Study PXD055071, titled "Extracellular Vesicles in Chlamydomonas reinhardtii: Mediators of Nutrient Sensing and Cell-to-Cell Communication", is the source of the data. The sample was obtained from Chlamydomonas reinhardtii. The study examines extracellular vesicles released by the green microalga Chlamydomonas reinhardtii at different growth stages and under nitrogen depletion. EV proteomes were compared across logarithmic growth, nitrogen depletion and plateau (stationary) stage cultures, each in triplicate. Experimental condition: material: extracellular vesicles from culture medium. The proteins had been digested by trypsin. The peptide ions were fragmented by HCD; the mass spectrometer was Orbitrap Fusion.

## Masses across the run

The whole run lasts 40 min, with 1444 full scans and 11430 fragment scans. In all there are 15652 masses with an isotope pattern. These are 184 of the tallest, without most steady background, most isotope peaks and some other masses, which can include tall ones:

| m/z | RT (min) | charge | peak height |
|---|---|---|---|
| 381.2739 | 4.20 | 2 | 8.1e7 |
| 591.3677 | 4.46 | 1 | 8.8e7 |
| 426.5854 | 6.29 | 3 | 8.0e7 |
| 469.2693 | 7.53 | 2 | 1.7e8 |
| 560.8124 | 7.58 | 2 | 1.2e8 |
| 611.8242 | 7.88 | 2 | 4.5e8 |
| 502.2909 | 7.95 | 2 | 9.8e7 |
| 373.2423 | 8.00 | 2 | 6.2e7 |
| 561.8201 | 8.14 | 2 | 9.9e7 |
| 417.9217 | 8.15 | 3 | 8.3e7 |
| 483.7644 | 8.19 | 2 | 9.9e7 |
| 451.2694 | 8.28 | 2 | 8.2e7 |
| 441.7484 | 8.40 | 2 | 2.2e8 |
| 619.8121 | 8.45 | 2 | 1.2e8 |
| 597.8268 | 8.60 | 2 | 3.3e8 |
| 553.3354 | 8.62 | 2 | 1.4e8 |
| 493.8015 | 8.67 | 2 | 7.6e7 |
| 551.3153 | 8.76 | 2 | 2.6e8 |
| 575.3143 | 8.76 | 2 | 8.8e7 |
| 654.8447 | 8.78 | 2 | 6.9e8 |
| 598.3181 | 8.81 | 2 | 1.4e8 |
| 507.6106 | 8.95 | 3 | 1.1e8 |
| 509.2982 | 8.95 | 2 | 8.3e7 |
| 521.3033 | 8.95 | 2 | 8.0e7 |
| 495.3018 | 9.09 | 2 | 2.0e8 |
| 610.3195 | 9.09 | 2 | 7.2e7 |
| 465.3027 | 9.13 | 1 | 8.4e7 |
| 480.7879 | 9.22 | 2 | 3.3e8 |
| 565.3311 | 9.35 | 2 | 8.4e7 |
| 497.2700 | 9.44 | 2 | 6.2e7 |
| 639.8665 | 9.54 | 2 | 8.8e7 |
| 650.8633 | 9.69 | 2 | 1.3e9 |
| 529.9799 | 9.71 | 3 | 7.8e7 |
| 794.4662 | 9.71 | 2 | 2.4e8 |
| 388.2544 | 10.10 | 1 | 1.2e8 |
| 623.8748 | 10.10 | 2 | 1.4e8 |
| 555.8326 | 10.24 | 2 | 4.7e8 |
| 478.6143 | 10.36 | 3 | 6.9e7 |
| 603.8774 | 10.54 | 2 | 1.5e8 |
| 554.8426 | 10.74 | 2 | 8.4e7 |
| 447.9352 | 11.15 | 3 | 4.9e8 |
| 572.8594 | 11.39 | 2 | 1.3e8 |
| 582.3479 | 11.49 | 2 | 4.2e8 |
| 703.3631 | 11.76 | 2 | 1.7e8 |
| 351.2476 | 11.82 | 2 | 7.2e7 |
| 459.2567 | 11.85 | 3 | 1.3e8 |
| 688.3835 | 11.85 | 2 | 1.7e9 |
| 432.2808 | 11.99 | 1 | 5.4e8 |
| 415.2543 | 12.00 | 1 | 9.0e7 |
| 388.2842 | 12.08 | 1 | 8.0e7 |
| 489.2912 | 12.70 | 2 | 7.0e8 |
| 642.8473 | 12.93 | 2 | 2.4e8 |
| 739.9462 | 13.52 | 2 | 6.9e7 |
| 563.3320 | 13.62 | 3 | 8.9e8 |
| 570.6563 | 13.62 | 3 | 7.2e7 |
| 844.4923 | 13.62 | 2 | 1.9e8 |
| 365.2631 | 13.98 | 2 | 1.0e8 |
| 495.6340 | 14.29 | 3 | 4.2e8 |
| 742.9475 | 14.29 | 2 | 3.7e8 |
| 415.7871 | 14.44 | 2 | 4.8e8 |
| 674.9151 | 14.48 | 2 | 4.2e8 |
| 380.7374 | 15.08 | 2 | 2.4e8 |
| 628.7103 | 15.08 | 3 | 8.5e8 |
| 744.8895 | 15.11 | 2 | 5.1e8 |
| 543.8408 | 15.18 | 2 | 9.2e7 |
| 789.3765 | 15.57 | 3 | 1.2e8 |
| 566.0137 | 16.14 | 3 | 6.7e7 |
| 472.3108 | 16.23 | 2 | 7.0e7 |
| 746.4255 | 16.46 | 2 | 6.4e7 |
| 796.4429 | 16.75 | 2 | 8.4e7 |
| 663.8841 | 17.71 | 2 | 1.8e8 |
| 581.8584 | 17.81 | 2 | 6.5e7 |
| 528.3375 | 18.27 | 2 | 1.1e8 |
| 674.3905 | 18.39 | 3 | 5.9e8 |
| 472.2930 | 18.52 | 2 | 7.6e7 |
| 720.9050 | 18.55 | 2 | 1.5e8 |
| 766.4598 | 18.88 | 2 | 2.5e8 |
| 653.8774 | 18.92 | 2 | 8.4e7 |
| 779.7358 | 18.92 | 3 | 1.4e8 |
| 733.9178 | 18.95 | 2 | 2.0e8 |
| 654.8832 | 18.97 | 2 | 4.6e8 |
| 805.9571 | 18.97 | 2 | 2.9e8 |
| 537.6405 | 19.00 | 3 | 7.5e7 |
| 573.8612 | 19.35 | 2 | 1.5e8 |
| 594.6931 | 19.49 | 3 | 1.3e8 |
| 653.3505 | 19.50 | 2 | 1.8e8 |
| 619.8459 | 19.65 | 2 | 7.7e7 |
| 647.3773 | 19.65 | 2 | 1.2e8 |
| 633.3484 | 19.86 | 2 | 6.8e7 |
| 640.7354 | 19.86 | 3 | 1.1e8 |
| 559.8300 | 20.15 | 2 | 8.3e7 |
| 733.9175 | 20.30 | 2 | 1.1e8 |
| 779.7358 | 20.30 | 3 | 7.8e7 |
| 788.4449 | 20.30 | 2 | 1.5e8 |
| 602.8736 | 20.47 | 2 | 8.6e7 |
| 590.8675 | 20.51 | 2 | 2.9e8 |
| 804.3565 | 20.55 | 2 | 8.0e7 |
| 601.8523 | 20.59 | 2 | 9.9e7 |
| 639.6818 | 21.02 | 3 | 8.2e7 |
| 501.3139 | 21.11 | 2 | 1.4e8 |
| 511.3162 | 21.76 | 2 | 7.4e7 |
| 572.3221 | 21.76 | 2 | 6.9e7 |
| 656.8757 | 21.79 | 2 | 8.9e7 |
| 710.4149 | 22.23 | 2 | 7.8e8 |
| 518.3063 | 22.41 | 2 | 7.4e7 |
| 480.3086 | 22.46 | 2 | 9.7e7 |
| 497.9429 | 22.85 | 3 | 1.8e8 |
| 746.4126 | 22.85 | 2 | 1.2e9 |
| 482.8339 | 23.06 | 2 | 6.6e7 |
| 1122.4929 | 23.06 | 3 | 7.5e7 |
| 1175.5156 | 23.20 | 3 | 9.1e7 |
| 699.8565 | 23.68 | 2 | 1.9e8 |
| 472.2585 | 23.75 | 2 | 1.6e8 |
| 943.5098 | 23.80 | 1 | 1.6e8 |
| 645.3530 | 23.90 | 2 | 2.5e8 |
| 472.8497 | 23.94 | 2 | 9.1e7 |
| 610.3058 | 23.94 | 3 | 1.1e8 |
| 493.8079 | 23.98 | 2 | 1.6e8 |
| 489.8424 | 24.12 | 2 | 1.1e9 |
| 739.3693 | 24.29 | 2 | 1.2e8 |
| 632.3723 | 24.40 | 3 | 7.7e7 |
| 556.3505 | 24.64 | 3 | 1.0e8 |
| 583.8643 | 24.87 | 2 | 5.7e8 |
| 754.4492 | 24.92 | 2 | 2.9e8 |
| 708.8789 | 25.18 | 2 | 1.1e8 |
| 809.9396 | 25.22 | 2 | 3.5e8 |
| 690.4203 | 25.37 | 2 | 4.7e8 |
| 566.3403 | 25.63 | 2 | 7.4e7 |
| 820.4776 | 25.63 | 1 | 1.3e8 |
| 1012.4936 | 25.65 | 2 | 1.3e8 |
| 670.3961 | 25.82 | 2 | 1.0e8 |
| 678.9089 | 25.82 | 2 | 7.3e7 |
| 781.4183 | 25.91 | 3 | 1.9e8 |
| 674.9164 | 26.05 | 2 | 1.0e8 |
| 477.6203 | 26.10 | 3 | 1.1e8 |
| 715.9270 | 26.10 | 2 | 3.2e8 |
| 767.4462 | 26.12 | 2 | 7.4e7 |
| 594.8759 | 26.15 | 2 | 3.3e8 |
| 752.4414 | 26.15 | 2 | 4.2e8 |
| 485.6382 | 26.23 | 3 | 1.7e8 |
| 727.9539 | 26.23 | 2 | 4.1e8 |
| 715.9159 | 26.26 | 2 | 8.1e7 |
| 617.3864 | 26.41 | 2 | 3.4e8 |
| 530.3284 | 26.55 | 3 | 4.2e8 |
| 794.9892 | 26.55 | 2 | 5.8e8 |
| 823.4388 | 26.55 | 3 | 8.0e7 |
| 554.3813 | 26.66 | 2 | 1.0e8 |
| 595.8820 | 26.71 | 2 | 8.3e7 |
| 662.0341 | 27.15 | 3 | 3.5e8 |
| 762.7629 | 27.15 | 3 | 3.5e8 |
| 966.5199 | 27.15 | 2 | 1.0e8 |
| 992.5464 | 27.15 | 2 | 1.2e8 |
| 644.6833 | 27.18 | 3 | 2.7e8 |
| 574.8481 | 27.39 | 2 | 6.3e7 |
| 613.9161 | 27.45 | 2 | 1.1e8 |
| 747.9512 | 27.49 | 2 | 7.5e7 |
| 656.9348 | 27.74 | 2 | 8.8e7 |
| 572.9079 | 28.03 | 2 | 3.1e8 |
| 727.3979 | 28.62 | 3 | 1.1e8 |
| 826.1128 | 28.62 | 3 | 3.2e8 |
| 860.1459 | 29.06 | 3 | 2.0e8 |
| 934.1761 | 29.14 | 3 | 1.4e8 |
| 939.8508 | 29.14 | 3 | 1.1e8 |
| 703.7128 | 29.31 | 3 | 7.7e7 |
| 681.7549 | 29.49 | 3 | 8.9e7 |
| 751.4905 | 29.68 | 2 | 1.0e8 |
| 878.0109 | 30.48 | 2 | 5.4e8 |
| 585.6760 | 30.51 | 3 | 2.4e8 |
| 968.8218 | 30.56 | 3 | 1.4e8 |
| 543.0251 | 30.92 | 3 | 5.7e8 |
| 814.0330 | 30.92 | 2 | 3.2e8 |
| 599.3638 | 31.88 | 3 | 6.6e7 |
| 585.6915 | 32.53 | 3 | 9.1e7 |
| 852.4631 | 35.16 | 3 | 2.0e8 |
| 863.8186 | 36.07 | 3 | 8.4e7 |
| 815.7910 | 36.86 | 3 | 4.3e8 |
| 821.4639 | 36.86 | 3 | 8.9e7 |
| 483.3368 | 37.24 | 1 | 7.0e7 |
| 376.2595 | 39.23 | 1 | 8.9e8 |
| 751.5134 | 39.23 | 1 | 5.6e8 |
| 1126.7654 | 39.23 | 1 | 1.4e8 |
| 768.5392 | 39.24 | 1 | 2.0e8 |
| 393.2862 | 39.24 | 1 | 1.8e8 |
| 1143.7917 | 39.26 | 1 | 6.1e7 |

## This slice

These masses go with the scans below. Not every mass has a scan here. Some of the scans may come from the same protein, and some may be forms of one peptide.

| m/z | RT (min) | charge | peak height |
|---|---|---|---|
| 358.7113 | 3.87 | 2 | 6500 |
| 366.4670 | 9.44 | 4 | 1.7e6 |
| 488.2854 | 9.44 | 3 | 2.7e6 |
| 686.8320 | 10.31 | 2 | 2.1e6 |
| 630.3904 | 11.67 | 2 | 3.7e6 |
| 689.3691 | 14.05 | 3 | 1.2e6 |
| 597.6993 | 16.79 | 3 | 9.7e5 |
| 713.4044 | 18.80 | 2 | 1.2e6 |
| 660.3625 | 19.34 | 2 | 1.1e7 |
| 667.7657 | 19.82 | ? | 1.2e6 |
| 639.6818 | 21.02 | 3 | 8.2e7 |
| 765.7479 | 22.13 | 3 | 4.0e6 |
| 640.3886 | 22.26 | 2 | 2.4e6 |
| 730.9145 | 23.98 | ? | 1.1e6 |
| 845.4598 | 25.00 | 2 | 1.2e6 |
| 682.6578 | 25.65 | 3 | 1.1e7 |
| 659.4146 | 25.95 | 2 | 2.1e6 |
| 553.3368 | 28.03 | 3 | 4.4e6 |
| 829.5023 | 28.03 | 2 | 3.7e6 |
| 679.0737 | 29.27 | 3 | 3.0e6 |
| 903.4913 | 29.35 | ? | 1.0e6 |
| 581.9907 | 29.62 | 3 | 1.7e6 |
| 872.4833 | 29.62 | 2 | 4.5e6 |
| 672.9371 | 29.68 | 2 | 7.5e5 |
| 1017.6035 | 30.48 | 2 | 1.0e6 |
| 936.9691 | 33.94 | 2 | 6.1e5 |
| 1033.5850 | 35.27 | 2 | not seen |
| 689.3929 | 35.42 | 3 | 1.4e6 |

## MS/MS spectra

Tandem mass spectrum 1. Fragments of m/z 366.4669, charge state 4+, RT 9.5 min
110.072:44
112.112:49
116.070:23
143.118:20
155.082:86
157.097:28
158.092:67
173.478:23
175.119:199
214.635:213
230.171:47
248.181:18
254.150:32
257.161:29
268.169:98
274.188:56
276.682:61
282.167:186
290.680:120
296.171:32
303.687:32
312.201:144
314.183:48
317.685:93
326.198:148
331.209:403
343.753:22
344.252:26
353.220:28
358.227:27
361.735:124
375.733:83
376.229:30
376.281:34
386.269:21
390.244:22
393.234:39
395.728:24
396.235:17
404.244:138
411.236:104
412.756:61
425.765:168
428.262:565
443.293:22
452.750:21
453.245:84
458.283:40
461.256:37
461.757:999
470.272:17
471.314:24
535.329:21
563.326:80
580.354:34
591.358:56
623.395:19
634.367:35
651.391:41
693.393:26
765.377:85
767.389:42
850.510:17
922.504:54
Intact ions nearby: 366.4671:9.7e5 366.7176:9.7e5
First choice: (tmt)-RGHAVGDIPGVR (confidence 0.99)
Fragment matches: 175.119 (y1); 274.188 (y2); 331.209 (y3); 428.262 (y4); 214.635 (y4^2+); 386.269 (b1); 443.293 (b2); 580.354 (b3); 290.680 (b3^2+); 651.391 (b4); 326.198 (b4^2+); 375.733 (b5^2+); 404.244 (b6^2+); 922.504 (b7); 461.757 (b7^2+); 158.092 (y1-NH3); 257.161 (y2-NH3); 314.183 (y3-NH3); 411.236 (y4-NH3); 563.326 (b3-NH3); 282.167 (b3-NH3^2+); 634.367 (b4-NH3); 317.685 (b4-NH3^2+); 395.728 (b6-NH3^2+); 452.750 (b7-H2O^2+); 453.245 (b7-NH3^2+); 623.395 (a4); 155.082 (int(PG)); 157.097 (int(VG)); 254.150 (int(PGV)); 110.072 (imm H); 230.171 (cleaved tag)

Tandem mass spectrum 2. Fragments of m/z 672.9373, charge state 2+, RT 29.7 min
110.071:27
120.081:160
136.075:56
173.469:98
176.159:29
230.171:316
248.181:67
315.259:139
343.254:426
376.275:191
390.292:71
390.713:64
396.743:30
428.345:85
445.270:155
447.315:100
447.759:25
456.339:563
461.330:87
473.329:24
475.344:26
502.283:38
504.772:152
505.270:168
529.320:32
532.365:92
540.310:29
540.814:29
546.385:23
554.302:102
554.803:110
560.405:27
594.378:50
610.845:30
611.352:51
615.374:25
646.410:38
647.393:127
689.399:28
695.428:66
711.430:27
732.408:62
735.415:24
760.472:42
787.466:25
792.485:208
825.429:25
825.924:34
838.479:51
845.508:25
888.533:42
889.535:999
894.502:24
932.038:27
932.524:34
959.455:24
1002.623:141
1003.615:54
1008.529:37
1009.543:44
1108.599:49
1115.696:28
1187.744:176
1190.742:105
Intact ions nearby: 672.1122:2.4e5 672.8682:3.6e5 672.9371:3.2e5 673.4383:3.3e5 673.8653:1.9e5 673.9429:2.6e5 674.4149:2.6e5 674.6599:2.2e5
First choice: (tmt)-LLPPTFAK(tmt) (confidence 0.95)
Fragment matches: 376.275 (y1); 447.315 (y2); 594.378 (y3); 695.428 (y4); 792.485 (y5); 396.743 (y5^2+); 889.535 (y6); 445.270 (y6^2+); 1002.623 (y7); 343.254 (b1); 456.339 (b2); 315.259 (a1); 428.345 (a2); 120.081 (imm F); 230.171 (cleaved tag)

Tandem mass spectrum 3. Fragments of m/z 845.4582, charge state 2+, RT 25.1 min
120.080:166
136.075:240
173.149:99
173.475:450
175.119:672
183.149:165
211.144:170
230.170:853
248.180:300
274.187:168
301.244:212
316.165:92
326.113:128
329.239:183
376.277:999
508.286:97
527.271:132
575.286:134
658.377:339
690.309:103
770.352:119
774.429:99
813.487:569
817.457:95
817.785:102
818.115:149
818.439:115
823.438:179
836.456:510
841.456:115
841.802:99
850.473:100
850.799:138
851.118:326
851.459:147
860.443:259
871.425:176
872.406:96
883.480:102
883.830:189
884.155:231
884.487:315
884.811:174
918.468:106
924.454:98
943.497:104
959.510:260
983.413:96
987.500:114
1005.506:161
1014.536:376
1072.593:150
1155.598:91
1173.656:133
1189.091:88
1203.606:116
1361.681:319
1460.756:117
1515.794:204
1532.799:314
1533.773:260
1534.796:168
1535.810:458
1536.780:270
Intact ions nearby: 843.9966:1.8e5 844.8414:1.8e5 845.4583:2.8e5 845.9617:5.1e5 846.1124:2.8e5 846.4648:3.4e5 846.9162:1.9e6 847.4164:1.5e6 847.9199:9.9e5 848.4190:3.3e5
First choice: (tmt)-VGTGNW(ox)VITLNDR (confidence 0.90)
Fragment matches: 175.119 (y1); 1203.606 (y10); 1361.681 (y12); 329.239 (b1); 658.377 (b5); 860.443 (b6); 959.510 (b7); 1072.593 (b8); 1173.656 (b9); 1515.794 (b12); 1014.536 (y8-H2O); 301.244 (a1); 836.456 (p-H2O^2+); 230.170 (cleaved tag)

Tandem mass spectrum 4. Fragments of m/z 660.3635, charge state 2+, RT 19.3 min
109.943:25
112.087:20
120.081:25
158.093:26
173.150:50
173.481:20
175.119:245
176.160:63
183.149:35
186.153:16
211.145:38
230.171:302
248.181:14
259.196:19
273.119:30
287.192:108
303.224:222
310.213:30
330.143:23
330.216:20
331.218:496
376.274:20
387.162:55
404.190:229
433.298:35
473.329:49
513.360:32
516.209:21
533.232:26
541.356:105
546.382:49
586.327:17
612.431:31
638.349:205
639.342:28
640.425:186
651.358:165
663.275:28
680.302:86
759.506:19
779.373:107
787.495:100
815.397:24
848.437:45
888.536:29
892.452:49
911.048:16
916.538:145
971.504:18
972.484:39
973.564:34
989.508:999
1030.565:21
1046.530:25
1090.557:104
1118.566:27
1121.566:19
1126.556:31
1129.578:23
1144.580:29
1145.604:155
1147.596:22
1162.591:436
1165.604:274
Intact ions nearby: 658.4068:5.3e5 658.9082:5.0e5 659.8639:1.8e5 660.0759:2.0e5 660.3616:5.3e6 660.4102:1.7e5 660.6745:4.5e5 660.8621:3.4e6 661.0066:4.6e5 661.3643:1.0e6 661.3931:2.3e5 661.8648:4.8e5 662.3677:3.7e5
First choice: (tmt)-TPIVFEGGDR (confidence 0.99)
Fragment matches: 175.119 (y1); 404.190 (y4); 533.232 (y5); 680.302 (y6); 779.373 (y7); 892.452 (y8); 989.508 (y9); 331.218 (b1); 541.356 (b3); 640.425 (b4); 787.495 (b5); 916.538 (b6); 973.564 (b7); 1145.604 (b9); 158.093 (y1-NH3); 273.119 (y2-NH3); 330.143 (y3-NH3); 387.162 (y4-NH3); 516.209 (y5-NH3); 663.275 (y6-NH3); 971.504 (y9-H2O); 972.484 (y9-NH3); 303.224 (a1); 513.360 (a3); 612.431 (a4); 888.536 (a6); 651.358 (p-H2O^2+); 183.149 (int(PI-CO)); 211.145 (int(PI)); 310.213 (int(PIV)); 586.327 (int(PIVFE)); 112.087 (imm R-NH3); 120.081 (imm F); 230.171 (cleaved tag)

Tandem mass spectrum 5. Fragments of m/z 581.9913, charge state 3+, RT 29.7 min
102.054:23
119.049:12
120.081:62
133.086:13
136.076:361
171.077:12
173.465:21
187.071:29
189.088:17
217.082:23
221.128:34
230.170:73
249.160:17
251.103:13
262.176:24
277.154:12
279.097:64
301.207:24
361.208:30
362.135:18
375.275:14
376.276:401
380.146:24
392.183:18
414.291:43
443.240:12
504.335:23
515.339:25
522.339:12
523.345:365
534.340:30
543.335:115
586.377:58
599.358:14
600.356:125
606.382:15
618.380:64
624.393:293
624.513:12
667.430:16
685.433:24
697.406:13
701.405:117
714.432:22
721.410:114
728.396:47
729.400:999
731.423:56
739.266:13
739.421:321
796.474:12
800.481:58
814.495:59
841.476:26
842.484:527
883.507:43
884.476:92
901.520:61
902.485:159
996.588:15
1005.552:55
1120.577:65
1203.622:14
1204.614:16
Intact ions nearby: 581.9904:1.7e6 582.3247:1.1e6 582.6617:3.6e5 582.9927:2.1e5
First choice: (tmt)-ALEGEIYDTFK(tmt) (confidence 0.99)
Fragment matches: 376.276 (y1); 523.345 (y2); 262.176 (y2^2+); 624.393 (y3); 739.421 (y4); 902.485 (y5); 301.207 (b1); 414.291 (b2); 543.335 (b3); 600.356 (b4); 729.400 (b5); 842.484 (b6); 1005.552 (b7); 1120.577 (b8); 606.382 (y3-H2O); 721.410 (y4-H2O); 361.208 (y4-H2O^2+); 884.476 (y5-H2O); 1203.622 (b9-H2O); 515.339 (a3); 701.405 (a5); 187.071 (int(EG)); 189.088 (int(DT-CO)); 217.082 (int(DT)); 249.160 (int(IY-CO)); 251.103 (int(YD-CO)); 277.154 (int(IY)); 279.097 (int(YD)); 362.135 (int(YDT-H2O)); 380.146 (int(YDT)); 392.183 (int(IYD)); 102.054 (imm E); 120.081 (imm F); 136.076 (imm Y); 230.170 (cleaved tag)

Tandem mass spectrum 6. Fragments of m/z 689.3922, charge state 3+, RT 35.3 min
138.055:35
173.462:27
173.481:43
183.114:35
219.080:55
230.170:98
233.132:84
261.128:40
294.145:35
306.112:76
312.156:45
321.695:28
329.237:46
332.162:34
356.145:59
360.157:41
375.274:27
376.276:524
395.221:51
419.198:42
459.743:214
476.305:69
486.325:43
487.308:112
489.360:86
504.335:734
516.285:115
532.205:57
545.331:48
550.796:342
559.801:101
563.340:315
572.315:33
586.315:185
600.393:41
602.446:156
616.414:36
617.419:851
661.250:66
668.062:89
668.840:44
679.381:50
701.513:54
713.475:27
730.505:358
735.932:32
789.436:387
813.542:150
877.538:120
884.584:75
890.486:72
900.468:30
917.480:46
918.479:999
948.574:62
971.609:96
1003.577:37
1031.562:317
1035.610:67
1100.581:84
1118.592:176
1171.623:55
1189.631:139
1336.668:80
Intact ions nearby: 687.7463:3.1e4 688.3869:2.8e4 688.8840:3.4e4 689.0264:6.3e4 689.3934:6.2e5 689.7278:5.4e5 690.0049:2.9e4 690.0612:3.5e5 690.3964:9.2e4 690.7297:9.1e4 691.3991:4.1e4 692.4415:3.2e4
First choice: (tmt)-VFSPEEISAM(ox)ILQK(tmt) (confidence 0.99)
Fragment matches: 376.276 (y1); 504.335 (y2); 617.419 (y3); 730.505 (y4); 877.538 (y5); 948.574 (y6); 1035.610 (y7); 329.237 (b1); 476.305 (b2); 563.340 (b3); 789.436 (b5); 918.479 (b6); 1031.562 (b7); 1118.592 (b8); 1189.631 (b9); 1336.668 (b10); 486.325 (y2-H2O); 487.308 (y2-NH3); 600.393 (y3-NH3); 713.475 (y4-NH3); 813.542 (y5-CH4SO); 971.609 (y7-CH4SO); 545.331 (b3-H2O); 900.468 (b6-H2O); 1100.581 (b8-H2O); 1171.623 (b9-H2O); 890.486 (a6); 668.062 (p-CH4SO^3+); 219.080 (int(AM(ox))); 233.132 (int(M(ox)I-CO)); 261.128 (int(M(ox)I)); 306.112 (int(SAM(ox))); 332.162 (int(FSP)); 356.145 (int(PEE)); 419.198 (int(ISAM(ox))); 230.170 (cleaved tag)

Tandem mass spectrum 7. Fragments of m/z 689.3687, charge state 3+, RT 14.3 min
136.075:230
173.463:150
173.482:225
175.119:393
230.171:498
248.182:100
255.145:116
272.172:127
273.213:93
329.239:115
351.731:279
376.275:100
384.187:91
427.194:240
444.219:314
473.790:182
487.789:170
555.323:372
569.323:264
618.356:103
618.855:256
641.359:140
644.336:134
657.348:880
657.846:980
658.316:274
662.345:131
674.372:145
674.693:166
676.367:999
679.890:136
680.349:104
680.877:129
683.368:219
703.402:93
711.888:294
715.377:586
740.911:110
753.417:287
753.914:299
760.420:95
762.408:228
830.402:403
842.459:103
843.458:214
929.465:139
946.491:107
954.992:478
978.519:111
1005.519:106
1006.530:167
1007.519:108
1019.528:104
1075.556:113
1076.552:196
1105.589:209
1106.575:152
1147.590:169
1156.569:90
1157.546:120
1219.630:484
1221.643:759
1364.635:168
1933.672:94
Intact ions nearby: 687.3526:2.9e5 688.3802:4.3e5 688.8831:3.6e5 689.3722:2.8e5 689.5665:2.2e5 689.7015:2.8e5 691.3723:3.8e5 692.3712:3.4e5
First choice: (tmt)-K(tmt)DAGGSYVDATVPGN(deam)R (confidence 0.98)
Fragment matches: 175.119 (y1); 444.219 (y4); 644.336 (y6); 715.377 (y7); 830.402 (y8); 929.465 (y9); 1364.635 (y14); 351.731 (b2^2+); 487.789 (b6^2+); 569.323 (b7^2+); 618.855 (b8^2+); 676.367 (b9^2+); 711.888 (b10^2+); 762.408 (b11^2+); 946.491 (b15^2+); 427.194 (y4-NH3); 753.417 (b11-H2O^2+); 683.368 (p-H2O^3+); 136.075 (imm Y); 230.171 (cleaved tag); 753.914 (b11-H2O^2+ M+1)

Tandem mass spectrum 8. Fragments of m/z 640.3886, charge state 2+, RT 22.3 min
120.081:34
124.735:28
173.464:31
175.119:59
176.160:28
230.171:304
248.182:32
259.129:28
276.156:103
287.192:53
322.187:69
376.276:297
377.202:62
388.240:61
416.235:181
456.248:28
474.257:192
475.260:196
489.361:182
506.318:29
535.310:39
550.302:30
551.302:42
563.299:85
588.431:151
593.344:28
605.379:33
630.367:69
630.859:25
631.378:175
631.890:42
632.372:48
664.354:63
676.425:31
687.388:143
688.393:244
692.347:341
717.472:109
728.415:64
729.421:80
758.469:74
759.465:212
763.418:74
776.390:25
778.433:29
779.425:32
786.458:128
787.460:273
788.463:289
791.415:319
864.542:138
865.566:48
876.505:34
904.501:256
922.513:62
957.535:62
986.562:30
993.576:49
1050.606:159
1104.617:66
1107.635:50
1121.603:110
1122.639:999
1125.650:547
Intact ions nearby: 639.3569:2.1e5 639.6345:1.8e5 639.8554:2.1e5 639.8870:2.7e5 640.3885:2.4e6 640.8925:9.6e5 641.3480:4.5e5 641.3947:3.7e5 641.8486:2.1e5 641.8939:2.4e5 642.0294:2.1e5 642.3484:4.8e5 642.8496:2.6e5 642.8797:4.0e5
First choice: (tmt)-GEFEVIK(tmt) (confidence 0.99)
Fragment matches: 376.276 (y1); 489.361 (y2); 588.431 (y3); 717.472 (y4); 864.542 (y5); 993.576 (y6); 287.192 (b1); 416.235 (b2); 563.299 (b3); 692.347 (b4); 791.415 (b5); 904.501 (b6); 388.240 (a2); 535.310 (a3); 664.354 (a4); 763.418 (a5); 876.505 (a6); 631.378 (p-H2O^2+); 120.081 (imm F); 230.171 (cleaved tag)

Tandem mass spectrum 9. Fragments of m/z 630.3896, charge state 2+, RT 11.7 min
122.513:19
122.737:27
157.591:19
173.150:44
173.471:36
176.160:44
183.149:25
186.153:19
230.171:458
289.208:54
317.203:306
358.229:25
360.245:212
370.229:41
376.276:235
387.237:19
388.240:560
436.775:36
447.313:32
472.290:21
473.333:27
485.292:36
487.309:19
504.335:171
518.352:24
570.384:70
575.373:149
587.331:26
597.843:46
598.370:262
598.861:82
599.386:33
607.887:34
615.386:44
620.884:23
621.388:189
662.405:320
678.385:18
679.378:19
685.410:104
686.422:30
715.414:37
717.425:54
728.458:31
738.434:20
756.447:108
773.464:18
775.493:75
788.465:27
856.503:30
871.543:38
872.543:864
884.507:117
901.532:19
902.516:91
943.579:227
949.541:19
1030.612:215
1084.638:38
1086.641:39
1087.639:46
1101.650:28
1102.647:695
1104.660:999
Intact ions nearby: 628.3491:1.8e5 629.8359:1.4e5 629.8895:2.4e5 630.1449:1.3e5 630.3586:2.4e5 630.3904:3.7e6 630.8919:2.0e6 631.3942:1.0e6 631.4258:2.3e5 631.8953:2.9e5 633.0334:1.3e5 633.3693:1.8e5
First choice: (tmt)-SAPISAQK(tmt) (confidence 0.99)
Fragment matches: 376.276 (y1); 504.335 (y2); 575.373 (y3); 662.405 (y4); 775.493 (y5); 872.543 (y6); 436.775 (y6^2+); 943.579 (y7); 472.290 (y7^2+); 317.203 (b1); 388.240 (b2); 485.292 (b3); 685.410 (b5); 756.447 (b6); 884.507 (b7); 487.309 (y2-NH3); 370.229 (b2-H2O); 738.434 (b6-H2O); 289.208 (a1); 360.245 (a2); 621.388 (p-H2O^2+); 230.171 (cleaved tag)

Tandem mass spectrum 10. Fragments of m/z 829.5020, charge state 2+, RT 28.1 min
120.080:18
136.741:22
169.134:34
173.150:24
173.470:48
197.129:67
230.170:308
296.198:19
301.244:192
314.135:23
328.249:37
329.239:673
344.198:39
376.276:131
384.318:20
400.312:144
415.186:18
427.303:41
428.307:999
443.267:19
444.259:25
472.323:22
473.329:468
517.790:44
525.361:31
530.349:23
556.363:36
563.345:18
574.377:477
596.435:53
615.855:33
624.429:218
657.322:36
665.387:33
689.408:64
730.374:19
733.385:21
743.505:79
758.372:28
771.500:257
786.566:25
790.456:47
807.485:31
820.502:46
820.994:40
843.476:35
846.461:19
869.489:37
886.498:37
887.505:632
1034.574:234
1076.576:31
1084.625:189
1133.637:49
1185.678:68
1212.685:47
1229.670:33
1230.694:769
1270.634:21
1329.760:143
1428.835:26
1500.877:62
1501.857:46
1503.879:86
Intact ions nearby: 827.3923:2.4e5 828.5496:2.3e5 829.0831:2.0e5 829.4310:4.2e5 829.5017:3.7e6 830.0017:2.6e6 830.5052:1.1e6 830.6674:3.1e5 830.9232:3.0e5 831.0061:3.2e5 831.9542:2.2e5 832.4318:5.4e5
First choice: (tmt)-VVPVFPTDTPK(tmt) (confidence 0.99)
Fragment matches: 376.276 (y1); 473.329 (y2); 574.377 (y3); 689.408 (y4); 790.456 (y5); 887.505 (y6); 444.259 (y6^2+); 1034.574 (y7); 517.790 (y7^2+); 1133.637 (y8); 1230.694 (y9); 615.855 (y9^2+); 1329.760 (y10); 665.387 (y10^2+); 329.239 (b1); 428.307 (b2); 525.361 (b3); 624.429 (b4); 771.500 (b5); 1084.625 (b8); 1185.678 (b9); 556.363 (y3-H2O); 869.489 (y6-H2O); 1212.685 (y9-H2O); 301.244 (a1); 400.312 (a2); 596.435 (a4); 743.505 (a5); 820.502 (p-H2O^2+); 820.994 (p-NH3^2+); 169.134 (int(VP-CO)); 197.129 (int(VP)); 296.198 (int(VPV)); 314.135 (int(PTD)); 344.198 (int(PVF)); 415.186 (int(PTDT)); 443.267 (int(VPVF)); 657.322 (int(PVFPTD)); 120.080 (imm F); 230.170 (cleaved tag)

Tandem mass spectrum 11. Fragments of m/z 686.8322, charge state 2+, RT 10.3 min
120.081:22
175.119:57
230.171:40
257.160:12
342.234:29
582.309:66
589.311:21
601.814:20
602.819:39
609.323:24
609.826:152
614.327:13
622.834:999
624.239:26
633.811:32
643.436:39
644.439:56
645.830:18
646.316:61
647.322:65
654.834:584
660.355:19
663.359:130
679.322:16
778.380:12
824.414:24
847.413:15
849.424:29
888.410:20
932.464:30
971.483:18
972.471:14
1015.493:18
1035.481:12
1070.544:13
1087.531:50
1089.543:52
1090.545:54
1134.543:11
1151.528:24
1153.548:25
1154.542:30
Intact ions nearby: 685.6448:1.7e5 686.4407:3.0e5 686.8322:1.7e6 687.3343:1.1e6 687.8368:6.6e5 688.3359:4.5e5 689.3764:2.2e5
First choice: (tmt)-M(ox)M(ox)ADQNFVR (confidence 0.90)
Fragment matches: 175.119 (y1); 663.359 (y5); 778.380 (y6); 849.424 (y7); 257.160 (y2-NH3); 932.464 (y8-CH4SO); 888.410 (b6-CH4SO); 1035.481 (b7-CH4SO); 1134.543 (b8-CH4SO); 654.834 (p-CH4SO^2+); 120.081 (imm F); 230.171 (cleaved tag)

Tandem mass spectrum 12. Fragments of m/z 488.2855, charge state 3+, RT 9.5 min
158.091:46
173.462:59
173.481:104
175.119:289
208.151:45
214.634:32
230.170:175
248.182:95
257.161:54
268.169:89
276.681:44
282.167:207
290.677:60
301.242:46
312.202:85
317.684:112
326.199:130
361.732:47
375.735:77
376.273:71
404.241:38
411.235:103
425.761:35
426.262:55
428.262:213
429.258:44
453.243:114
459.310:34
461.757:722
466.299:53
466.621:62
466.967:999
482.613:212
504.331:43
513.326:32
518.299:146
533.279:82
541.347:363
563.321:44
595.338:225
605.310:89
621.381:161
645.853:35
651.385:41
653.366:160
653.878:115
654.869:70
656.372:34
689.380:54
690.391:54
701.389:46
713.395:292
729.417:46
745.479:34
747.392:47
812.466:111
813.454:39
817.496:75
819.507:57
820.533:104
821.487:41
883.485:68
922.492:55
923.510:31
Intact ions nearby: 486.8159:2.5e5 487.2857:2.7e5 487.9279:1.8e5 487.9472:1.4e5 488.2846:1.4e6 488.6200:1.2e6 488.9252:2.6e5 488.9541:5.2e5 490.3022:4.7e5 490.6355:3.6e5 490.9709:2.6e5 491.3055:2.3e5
The same neutral mass as scan 1, in a different charge state and at about the same time. The peaks in common include scan 1's b4^2+, b5^2+, b6^2+, b7, b7^2+, y1, y4 and y4^2+.
First choice: (tmt)-RGHAVGDIPGVR (confidence 0.99)
Fragment matches: 175.119 (y1); 428.262 (y4); 214.634 (y4^2+); 541.347 (y5); 656.372 (y6); 713.395 (y7); 812.466 (y8); 883.485 (y9); 290.677 (b3^2+); 651.385 (b4); 326.199 (b4^2+); 375.735 (b5^2+); 404.241 (b6^2+); 922.492 (b7); 461.757 (b7^2+); 518.299 (b8^2+); 595.338 (b10^2+); 158.091 (y1-NH3); 257.161 (y2-NH3); 411.235 (y4-NH3); 426.262 (b2-NH3); 563.321 (b3-NH3); 282.167 (b3-NH3^2+); 317.684 (b4-NH3^2+); 453.243 (b7-NH3^2+); 482.613 (p-NH3^3+); 268.169 (int(IPG)); 230.170 (cleaved tag)

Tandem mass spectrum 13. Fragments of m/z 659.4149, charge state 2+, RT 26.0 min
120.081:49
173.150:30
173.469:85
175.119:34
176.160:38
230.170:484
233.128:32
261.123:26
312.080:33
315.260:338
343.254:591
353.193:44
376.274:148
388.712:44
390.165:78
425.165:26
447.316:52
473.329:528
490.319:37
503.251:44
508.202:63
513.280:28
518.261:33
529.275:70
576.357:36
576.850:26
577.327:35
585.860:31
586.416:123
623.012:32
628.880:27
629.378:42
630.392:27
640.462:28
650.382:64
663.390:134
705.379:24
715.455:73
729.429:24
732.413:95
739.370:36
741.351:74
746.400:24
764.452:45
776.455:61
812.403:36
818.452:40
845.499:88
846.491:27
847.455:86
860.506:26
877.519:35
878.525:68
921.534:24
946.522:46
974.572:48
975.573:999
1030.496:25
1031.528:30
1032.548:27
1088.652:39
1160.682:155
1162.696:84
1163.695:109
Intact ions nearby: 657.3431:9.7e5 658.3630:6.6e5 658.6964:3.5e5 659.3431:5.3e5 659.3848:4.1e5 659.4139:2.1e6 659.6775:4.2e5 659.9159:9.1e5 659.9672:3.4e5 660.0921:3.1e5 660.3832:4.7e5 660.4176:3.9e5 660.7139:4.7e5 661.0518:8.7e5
First choice: (tmt)-IPYELPK(tmt) (confidence 0.99)
Fragment matches: 376.274 (y1); 473.329 (y2); 586.416 (y3); 715.455 (y4); 878.525 (y5); 975.573 (y6); 343.254 (b1); 732.413 (b4); 845.499 (b5); 860.506 (y5-H2O); 315.260 (a1); 233.128 (int(PY-CO)); 261.123 (int(PY)); 390.165 (int(PYE)); 503.251 (int(PYEL)); 230.170 (cleaved tag)

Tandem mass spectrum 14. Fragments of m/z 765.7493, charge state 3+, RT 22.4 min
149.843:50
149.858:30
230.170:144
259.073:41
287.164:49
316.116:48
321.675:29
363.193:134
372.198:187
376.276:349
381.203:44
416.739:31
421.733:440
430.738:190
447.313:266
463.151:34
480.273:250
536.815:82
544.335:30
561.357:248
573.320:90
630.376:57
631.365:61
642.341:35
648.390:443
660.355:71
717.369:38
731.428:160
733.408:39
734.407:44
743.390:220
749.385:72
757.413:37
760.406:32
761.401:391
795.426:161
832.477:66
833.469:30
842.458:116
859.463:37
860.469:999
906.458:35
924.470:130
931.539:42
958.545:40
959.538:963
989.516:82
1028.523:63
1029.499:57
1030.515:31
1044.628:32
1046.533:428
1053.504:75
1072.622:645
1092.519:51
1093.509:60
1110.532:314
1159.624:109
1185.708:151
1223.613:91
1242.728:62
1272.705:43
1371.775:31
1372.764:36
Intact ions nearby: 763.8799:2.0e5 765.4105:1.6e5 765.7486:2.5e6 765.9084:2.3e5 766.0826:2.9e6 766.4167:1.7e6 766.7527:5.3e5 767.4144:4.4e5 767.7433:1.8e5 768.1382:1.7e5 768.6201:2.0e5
First choice: (tmt)-NTQSTVVLIGEEM(ox)SNAK(tmt) (confidence 0.99)
Fragment matches: 376.276 (y1); 447.313 (y2); 561.357 (y3); 648.390 (y4); 795.426 (y5); 924.470 (y6); 1053.504 (y7); 1110.532 (y8); 1223.613 (y9); 573.320 (b3); 660.355 (b4); 761.401 (b5); 860.469 (b6); 959.538 (b7); 1072.622 (b8); 1185.708 (b9); 1242.728 (b10); 1371.775 (b11); 544.335 (y3-NH3); 630.376 (y4-H2O); 631.365 (y4-NH3); 731.428 (y5-CH4SO); 906.458 (y6-H2O); 989.516 (y7-CH4SO); 1046.533 (y8-CH4SO); 1092.519 (y8-H2O); 1093.509 (y8-NH3); 1159.624 (y9-CH4SO); 1272.705 (y10-CH4SO); 642.341 (b4-H2O); 743.390 (b5-H2O); 842.458 (b6-H2O); 733.408 (a5); 832.477 (a6); 931.539 (a7); 1044.628 (a8); 316.116 (int(GEE)); 463.151 (int(GEEM(ox))); 230.170 (cleaved tag)

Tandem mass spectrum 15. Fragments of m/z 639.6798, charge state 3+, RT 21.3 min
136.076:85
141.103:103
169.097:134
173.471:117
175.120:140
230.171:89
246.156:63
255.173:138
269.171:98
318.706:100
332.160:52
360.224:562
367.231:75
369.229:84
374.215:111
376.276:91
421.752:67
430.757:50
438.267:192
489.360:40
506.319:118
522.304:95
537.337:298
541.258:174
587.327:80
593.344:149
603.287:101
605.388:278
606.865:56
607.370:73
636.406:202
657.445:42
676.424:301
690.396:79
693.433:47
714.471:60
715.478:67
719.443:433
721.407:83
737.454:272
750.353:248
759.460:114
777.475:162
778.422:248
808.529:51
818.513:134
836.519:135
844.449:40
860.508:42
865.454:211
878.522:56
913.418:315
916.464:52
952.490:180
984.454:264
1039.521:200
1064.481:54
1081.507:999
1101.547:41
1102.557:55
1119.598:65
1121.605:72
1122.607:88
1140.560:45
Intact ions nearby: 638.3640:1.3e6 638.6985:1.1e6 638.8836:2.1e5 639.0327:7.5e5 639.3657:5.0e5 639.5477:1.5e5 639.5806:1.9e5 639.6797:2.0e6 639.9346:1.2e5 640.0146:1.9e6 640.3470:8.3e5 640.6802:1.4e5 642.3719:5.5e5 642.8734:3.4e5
First choice: (tmt)-HAVVTVPAYFNDAQR (confidence 0.99)
Fragment matches: 175.120 (y1); 374.215 (y3); 603.287 (y5); 750.353 (y6); 913.418 (y7); 984.454 (y8); 1081.507 (y9); 541.258 (y9^2+); 367.231 (b1); 438.267 (b2); 537.337 (b3); 269.171 (b3^2+); 636.406 (b4); 318.706 (b4^2+); 737.454 (b5); 369.229 (b5^2+); 836.519 (b6); 1064.481 (y9-NH3); 719.443 (b5-H2O); 360.224 (b5-H2O^2+); 818.513 (b6-H2O); 808.529 (a6); 141.103 (int(PA-CO)); 169.097 (int(PA)); 332.160 (int(PAY)); 136.076 (imm Y); 230.171 (cleaved tag)
Further peaks fit a co-eluting peptide: (tmt)-YLVATTSSSGQAYIAR [z=3] - 246.156 (y2); 506.319 (b2); 522.304 (y4); 593.344 (y5); 605.388 (b3); 676.424 (b4); 777.475 (b5); 778.422 (y7); 865.454 (y8); 878.522 (b6); 952.490 (y9); 1039.521 (y10); 1140.560 (y11)

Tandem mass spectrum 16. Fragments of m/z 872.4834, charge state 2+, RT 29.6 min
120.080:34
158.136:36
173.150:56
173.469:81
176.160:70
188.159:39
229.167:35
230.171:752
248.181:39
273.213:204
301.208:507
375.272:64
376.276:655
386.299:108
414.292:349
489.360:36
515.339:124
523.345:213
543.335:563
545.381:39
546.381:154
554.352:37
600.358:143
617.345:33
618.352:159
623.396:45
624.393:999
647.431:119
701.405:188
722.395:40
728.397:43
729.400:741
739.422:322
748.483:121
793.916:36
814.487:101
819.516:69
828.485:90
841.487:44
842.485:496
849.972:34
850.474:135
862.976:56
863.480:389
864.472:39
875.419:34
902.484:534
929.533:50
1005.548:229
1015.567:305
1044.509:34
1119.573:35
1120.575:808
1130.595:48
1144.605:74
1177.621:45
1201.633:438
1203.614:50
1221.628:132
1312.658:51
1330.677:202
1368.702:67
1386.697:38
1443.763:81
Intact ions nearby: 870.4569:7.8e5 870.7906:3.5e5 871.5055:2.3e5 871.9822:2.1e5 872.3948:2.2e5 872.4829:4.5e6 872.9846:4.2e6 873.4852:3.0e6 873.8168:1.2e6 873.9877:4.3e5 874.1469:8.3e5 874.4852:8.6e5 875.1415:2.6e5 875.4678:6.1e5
Same neutral mass as scan 5, at another charge and at about the same time. Recurring here: scan 5's b6, b7, b8, y1, y2, y3, y4 and y5.
First choice: (tmt)-ALEGEIYDTFK(tmt) (confidence 0.99)
Fragment matches: 376.276 (y1); 523.345 (y2); 624.393 (y3); 739.422 (y4); 902.484 (y5); 1015.567 (y6); 1144.605 (y7); 1201.633 (y8); 1330.677 (y9); 1443.763 (y10); 301.208 (b1); 414.292 (b2); 543.335 (b3); 600.358 (b4); 729.400 (b5); 842.485 (b6); 1005.548 (b7); 1120.575 (b8); 1221.628 (b9); 1368.702 (b10); 1312.658 (y9-H2O); 1203.614 (b9-H2O); 273.213 (a1); 386.299 (a2); 515.339 (a3); 701.405 (a5); 814.487 (a6); 863.480 (p-H2O^2+); 120.080 (imm F); 230.171 (cleaved tag)

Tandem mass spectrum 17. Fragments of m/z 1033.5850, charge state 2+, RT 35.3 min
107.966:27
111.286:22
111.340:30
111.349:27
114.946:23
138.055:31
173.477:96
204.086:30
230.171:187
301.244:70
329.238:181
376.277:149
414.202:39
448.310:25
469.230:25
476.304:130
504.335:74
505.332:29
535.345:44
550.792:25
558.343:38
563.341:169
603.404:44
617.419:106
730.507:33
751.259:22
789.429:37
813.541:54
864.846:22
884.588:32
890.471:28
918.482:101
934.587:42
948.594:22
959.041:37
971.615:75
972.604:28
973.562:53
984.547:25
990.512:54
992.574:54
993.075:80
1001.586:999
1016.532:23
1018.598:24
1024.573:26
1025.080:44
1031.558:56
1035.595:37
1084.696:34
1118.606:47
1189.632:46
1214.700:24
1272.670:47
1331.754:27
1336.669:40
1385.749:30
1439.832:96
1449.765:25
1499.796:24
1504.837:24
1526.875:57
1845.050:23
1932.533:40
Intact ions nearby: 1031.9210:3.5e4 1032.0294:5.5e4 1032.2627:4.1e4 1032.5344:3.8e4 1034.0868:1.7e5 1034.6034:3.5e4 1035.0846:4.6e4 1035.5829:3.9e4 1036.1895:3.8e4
The same neutral mass as scan 6, at another charge and at about the same time. The peaks in common include that scan's b8, b9, b10, y1, y2, y3, y4 and y7.
First choice: (tmt)-VFSPEEISAM(ox)ILQK(tmt) (confidence 0.99)
Fragment matches: 376.277 (y1); 504.335 (y2); 617.419 (y3); 730.507 (y4); 1035.595 (y7); 329.238 (b1); 476.304 (b2); 563.341 (b3); 789.429 (b5); 918.482 (b6); 1031.558 (b7); 1118.606 (b8); 1189.632 (b9); 1336.669 (b10); 1449.765 (b11); 813.541 (y5-CH4SO); 971.615 (y7-CH4SO); 1018.598 (y7-NH3); 1084.696 (y8-CH4SO); 1439.832 (y11-CH4SO); 1272.670 (b10-CH4SO); 1385.749 (b11-CH4SO); 301.244 (a1); 448.310 (a2); 535.345 (a3); 1001.586 (p-CH4SO^2+); 1024.573 (p-H2O^2+); 1025.080 (p-NH3^2+); 469.230 (int(PEEI)); 230.171 (cleaved tag)

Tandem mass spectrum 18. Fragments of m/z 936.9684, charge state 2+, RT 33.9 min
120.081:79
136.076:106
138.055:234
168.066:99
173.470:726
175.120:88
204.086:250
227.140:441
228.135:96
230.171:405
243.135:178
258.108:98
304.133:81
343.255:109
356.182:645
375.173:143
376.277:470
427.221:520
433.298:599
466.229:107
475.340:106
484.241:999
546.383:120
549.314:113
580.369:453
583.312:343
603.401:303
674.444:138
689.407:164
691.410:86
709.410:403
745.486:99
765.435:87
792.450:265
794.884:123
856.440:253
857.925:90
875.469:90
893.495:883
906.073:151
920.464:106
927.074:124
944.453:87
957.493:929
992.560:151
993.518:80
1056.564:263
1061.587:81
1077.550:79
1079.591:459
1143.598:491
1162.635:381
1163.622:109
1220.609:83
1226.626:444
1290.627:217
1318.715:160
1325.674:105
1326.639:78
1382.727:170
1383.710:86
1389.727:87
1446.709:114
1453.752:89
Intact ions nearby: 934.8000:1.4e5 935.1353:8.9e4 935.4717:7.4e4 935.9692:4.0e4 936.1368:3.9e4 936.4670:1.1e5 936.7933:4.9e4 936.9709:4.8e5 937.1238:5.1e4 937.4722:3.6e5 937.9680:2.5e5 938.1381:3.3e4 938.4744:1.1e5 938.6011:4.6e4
First choice: (ac)-ALEAGVM(ox)SVTM(ox)EFGK(tmt) (confidence 0.99)
Fragment matches: 376.277 (y1); 433.298 (y2); 580.369 (y3); 709.410 (y4); 856.440 (y5); 957.493 (y6); 1056.564 (y7); 1143.598 (y8); 1290.627 (y9); 1446.709 (y11); 227.140 (b2); 356.182 (b3); 427.221 (b4); 484.241 (b5); 583.312 (b6); 792.450 (y5-CH4SO); 893.495 (y6-CH4SO); 992.560 (y7-CH4SO); 1079.591 (y8-CH4SO); 1226.626 (y9-CH4SO); 1382.727 (y11-CH4SO); 1453.752 (y12-CH4SO); 466.229 (b5-H2O); 228.135 (int(AGV)); 243.135 (int(LE)); 258.108 (int(EAG)); 304.133 (int(GVM(ox))); 375.173 (int(AGVM(ox))); 120.081 (imm F); 230.171 (cleaved tag)

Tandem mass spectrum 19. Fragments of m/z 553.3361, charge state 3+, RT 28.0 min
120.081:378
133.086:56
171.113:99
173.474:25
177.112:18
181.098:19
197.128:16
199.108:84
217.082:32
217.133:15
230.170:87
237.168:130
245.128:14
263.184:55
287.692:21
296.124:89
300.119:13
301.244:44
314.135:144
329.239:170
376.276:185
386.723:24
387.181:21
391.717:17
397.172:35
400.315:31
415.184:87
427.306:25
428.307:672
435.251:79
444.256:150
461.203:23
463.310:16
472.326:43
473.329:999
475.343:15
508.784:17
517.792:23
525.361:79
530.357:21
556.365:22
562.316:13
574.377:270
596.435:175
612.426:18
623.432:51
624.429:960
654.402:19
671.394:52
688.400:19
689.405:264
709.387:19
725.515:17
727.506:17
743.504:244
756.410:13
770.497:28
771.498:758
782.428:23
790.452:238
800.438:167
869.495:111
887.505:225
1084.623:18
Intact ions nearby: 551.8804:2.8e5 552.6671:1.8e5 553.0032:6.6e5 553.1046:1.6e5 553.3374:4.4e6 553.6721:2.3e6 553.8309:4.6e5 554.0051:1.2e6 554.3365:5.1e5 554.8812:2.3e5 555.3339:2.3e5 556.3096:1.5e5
Same neutral mass as scan 10, in a different charge state and at about the same time. Recurring here: that scan's y1, y2, y3, y4, y5, y6, y6^2+ and y7^2+.
First choice: (tmt)-VVPVFPTDTPK(tmt) (confidence 0.99)
Fragment matches: 376.276 (y1); 473.329 (y2); 237.168 (y2^2+); 574.377 (y3); 287.692 (y3^2+); 689.405 (y4); 790.452 (y5); 887.505 (y6); 444.256 (y6^2+); 517.792 (y7^2+); 329.239 (b1); 428.307 (b2); 525.361 (b3); 624.429 (b4); 771.498 (b5); 1084.623 (b8); 556.365 (y3-H2O); 671.394 (y4-H2O); 386.723 (y5-H2O^2+); 869.495 (y6-H2O); 435.251 (y6-H2O^2+); 508.784 (y7-H2O^2+); 301.244 (a1); 400.315 (a2); 596.435 (a4); 743.504 (a5); 171.113 (int(PT-CO)); 181.098 (int(PT-H2O)); 197.128 (int(VP)); 199.108 (int(PT)); 217.082 (int(TD)); 217.133 (int(FP-CO)); 245.128 (int(FP)); 296.124 (int(PTD-H2O)); 314.135 (int(PTD)); 415.184 (int(PTDT)); 461.203 (int(FPTD)); 120.081 (imm F); 230.170 (cleaved tag)

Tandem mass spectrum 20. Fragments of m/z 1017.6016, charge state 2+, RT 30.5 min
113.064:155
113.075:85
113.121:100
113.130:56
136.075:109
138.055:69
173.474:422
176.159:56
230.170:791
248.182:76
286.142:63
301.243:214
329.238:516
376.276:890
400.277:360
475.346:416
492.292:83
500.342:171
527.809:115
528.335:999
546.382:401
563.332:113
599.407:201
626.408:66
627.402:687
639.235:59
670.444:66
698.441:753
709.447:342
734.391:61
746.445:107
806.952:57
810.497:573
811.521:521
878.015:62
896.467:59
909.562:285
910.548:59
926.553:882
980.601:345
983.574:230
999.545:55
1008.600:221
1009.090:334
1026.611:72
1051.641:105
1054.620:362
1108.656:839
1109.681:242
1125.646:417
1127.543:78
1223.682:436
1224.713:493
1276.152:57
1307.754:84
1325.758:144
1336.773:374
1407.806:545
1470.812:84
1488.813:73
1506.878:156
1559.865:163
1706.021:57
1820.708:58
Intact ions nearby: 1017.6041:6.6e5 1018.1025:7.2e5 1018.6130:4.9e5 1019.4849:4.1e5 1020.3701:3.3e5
First choice: (tmt)-VAQVALN(deam)GAAVTYAVK(tmt) (confidence 0.99)
Fragment matches: 376.276 (y1); 475.346 (y2); 546.382 (y3); 709.447 (y4); 810.497 (y5); 909.562 (y6); 980.601 (y7); 1051.641 (y8); 1108.656 (y9); 1223.682 (y10); 1336.773 (y11); 1407.806 (y12); 1506.878 (y13); 329.238 (b1); 400.277 (b2); 528.335 (b3); 627.402 (b4); 698.441 (b5); 811.521 (b6); 926.553 (b7); 983.574 (b8); 1054.620 (b9); 1125.646 (b10); 1224.713 (b11); 1325.758 (b12); 1488.813 (b13); 1559.865 (b14); 1307.754 (b12-H2O); 1470.812 (b13-H2O); 301.243 (a1); 500.342 (a3); 599.407 (a4); 670.444 (a5); 1026.611 (a9); 1008.600 (p-H2O^2+); 1009.090 (p-NH3^2+); 286.142 (int(LN(deam)G)); 136.075 (imm Y); 230.170 (cleaved tag)

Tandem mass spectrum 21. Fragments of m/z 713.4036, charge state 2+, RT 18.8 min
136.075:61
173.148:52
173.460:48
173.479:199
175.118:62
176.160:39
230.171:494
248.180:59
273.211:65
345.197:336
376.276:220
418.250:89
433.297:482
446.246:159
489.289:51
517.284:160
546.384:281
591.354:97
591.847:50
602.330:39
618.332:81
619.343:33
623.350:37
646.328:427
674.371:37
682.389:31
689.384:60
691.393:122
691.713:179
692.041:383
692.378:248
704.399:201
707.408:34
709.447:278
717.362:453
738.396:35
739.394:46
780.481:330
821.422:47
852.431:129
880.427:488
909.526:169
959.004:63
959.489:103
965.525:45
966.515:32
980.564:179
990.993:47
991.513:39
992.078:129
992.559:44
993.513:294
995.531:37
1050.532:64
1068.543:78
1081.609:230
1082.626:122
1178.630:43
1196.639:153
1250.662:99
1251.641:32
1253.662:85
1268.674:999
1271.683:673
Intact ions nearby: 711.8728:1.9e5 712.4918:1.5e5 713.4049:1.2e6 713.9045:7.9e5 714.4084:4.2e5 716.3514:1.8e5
First choice: (tmt)-DTAEAYLGK(tmt) (confidence 0.99)
Fragment matches: 376.276 (y1); 433.297 (y2); 546.384 (y3); 709.447 (y4); 780.481 (y5); 909.526 (y6); 980.564 (y7); 1081.609 (y8); 345.197 (b1); 446.246 (b2); 517.284 (b3); 646.328 (b4); 717.362 (b5); 880.427 (b6); 993.513 (b7); 1050.532 (b8); 418.250 (a2); 489.289 (a3); 618.332 (a4); 852.431 (a6); 704.399 (p-H2O^2+); 136.075 (imm Y); 230.171 (cleaved tag)

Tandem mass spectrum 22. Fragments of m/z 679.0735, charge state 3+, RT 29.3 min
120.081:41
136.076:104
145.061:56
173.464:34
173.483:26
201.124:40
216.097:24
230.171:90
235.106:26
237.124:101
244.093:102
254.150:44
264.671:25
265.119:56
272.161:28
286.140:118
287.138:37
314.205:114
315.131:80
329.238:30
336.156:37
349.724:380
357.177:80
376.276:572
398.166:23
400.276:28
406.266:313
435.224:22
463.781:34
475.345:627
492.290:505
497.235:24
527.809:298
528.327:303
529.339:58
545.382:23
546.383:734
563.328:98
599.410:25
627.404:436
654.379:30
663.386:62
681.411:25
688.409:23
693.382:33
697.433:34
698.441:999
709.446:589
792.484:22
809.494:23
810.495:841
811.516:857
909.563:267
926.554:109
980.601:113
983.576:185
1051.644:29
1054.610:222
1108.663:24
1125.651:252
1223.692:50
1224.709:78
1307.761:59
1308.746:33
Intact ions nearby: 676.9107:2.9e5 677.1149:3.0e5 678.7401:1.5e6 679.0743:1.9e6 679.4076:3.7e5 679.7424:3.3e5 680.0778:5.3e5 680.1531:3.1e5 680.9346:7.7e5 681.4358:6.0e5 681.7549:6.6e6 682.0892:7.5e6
First choice: (tmt)-VAQVALN(deam)GAAVTYAVK(tmt) selected as M+1 (confidence 0.90)
Fragment matches: 376.276 (y1); 475.345 (y2); 546.383 (y3); 709.446 (y4); 810.495 (y5); 909.563 (y6); 980.601 (y7); 1051.644 (y8); 1108.663 (y9); 1223.692 (y10); 329.238 (b1); 400.276 (b2); 627.404 (b4); 698.441 (b5); 926.554 (b7); 983.576 (b8); 1054.610 (b9); 1125.651 (b10); 1224.709 (b11); 792.484 (y5-H2O); 681.411 (b5-NH3); 1307.761 (b12-H2O); 1308.746 (b12-NH3); 599.410 (a4); 201.124 (int(VT)); 235.106 (int(YA)); 237.124 (int(TY-CO)); 244.093 (int(N(deam)GA)); 254.150 (int(AVT-H2O)); 265.119 (int(TY)); 272.161 (int(AVT)); 286.140 (int(LN(deam)G)); 315.131 (int(N(deam)GAA)); 336.156 (int(TYA)); 357.177 (int(ALN(deam)G)); 435.224 (int(AVTY)); 136.076 (imm Y); 230.171 (cleaved tag)

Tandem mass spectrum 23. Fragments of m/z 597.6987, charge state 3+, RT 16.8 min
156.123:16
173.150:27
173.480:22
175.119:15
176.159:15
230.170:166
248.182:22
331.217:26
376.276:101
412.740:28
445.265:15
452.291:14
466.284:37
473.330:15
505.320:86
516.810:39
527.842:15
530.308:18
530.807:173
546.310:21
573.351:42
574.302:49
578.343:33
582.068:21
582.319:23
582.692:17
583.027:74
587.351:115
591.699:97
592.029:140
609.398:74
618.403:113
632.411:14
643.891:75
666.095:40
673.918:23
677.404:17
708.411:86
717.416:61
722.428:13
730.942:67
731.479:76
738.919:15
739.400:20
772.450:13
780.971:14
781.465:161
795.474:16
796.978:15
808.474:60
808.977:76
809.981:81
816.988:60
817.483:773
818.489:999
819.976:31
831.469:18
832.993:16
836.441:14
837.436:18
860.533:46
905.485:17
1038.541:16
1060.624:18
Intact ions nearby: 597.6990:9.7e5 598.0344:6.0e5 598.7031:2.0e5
First choice: (tmt)-TNEK(tmt)EIIEK(tmt) (confidence 0.99)
Fragment matches: 376.276 (y1); 505.320 (y2); 618.403 (y3); 731.479 (y4); 860.533 (y5); 609.398 (y6^2+); 673.918 (y7^2+); 730.942 (y8^2+); 331.217 (b1); 445.265 (b2); 574.302 (b3); 466.284 (b4^2+); 530.807 (b5^2+); 587.351 (b6^2+); 643.891 (b7^2+); 708.411 (b8^2+); 722.428 (y8-NH3^2+); 578.343 (b6-H2O^2+); 546.310 (a3); 591.699 (p-H2O^3+); 592.029 (p-NH3^3+); 230.170 (cleaved tag)

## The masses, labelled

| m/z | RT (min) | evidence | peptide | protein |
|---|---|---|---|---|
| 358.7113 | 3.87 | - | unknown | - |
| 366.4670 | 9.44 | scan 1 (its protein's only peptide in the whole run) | (tmt)-RGHAVGDIPGVR | Uncharacterized protein (A8IJQ4) (rests on one peptide) |
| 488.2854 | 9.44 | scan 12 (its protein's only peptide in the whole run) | (tmt)-RGHAVGDIPGVR | Uncharacterized protein (A8IJQ4) (rests on one peptide) |
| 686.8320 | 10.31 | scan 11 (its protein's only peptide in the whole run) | (tmt)-M(ox)M(ox)ADQNFVR | Calcium-transporting ATPase (A0A2K3DDM4) (rests on one peptide) |
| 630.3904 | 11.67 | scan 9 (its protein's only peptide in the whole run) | (tmt)-SAPISAQK(tmt) | Uncharacterized protein (A0A2K3DI61) (rests on one peptide) |
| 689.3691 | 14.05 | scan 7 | (tmt)-K(tmt)DAGGSYVDATVPGN(deam)R | Pherophorin domain-containing protein (A0A2K3D849) |
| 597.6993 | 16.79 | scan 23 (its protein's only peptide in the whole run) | (tmt)-TNEK(tmt)EIIEK(tmt) | SOUL heme-binding protein (A0A2K3DQW1) (rests on one peptide) |
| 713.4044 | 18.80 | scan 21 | (tmt)-DTAEAYLGK(tmt) | Uncharacterized protein (A0A2K3E0I1) |
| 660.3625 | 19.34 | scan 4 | (tmt)-TPIVFEGGDR | PDI |
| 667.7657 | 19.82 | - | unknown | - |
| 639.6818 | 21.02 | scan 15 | (tmt)-HAVVTVPAYFNDAQR | Uncharacterized protein (A0A2K3E0I1) |
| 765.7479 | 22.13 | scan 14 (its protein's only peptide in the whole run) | (tmt)-NTQSTVVLIGEEM(ox)SNAK(tmt) | C2 domain-containing protein (A0A2K3DX01) (rests on one peptide) |
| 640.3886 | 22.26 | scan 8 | (tmt)-GEFEVIK(tmt) | EZY18 |
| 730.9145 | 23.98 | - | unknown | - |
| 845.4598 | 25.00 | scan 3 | (tmt)-VGTGNW(ox)VITLNDR | Pherophorin domain-containing protein (A0A2K3D849) |
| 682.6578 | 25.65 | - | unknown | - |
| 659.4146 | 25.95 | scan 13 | (tmt)-IPYELPK(tmt) | PDI |
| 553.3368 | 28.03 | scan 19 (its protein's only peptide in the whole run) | (tmt)-VVPVFPTDTPK(tmt) | phosphoribosylglycinamide formyltransferase 1 (A0A2K3D664) (rests on one peptide) |
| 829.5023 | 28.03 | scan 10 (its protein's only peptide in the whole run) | (tmt)-VVPVFPTDTPK(tmt) | phosphoribosylglycinamide formyltransferase 1 (A0A2K3D664) (rests on one peptide) |
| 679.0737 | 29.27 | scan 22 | (tmt)-VAQVALN(deam)GAAVTYAVK(tmt) selected as M+1 | Pherophorin domain-containing protein (A0A2K3D849) |
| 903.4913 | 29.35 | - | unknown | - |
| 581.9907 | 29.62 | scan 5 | (tmt)-ALEGEIYDTFK(tmt) | PDI |
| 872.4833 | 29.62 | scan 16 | (tmt)-ALEGEIYDTFK(tmt) | PDI |
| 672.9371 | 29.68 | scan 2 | (tmt)-LLPPTFAK(tmt) | EZY18 |
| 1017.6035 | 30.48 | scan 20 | (tmt)-VAQVALN(deam)GAAVTYAVK(tmt) | Pherophorin domain-containing protein (A0A2K3D849) |
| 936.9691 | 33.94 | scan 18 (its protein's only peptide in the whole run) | (ac)-ALEAGVM(ox)SVTM(ox)EFGK(tmt) | Uncharacterized protein (A8JA61) (rests on one peptide) |
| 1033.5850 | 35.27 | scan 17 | (tmt)-VFSPEEISAM(ox)ILQK(tmt) | Uncharacterized protein (A0A2K3E0I1) |
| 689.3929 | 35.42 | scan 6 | (tmt)-VFSPEEISAM(ox)ILQK(tmt) | Uncharacterized protein (A0A2K3E0I1) |

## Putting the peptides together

- Scans 2 and 8: 2 peptides of Transcription regulator Pbf-2 (EZY18, A2PZC9). These scans cover residues 91-98 and 214-220 of its 238 residues.
- Scans 3, 7, 20 and 22: 3 peptides of Pherophorin domain-containing protein (CHLRE_11g468359v5, A0A2K3D849). These scans cover residues 613-657 of its 704 residues.
- Scans 4, 5, 13 and 16: 3 peptides of Protein disulfide-isomerase (PDI, O48949). These scans cover residues 186-196, 479-488 and 503-509 of its 532 residues.
- Scans 6, 15, 17 and 21: 3 peptides of Uncharacterized protein (CHLRE_02g080600v5, A0A2K3E0I1). These scans cover residues 166-179, 182-190 and 194-208 of its 686 residues.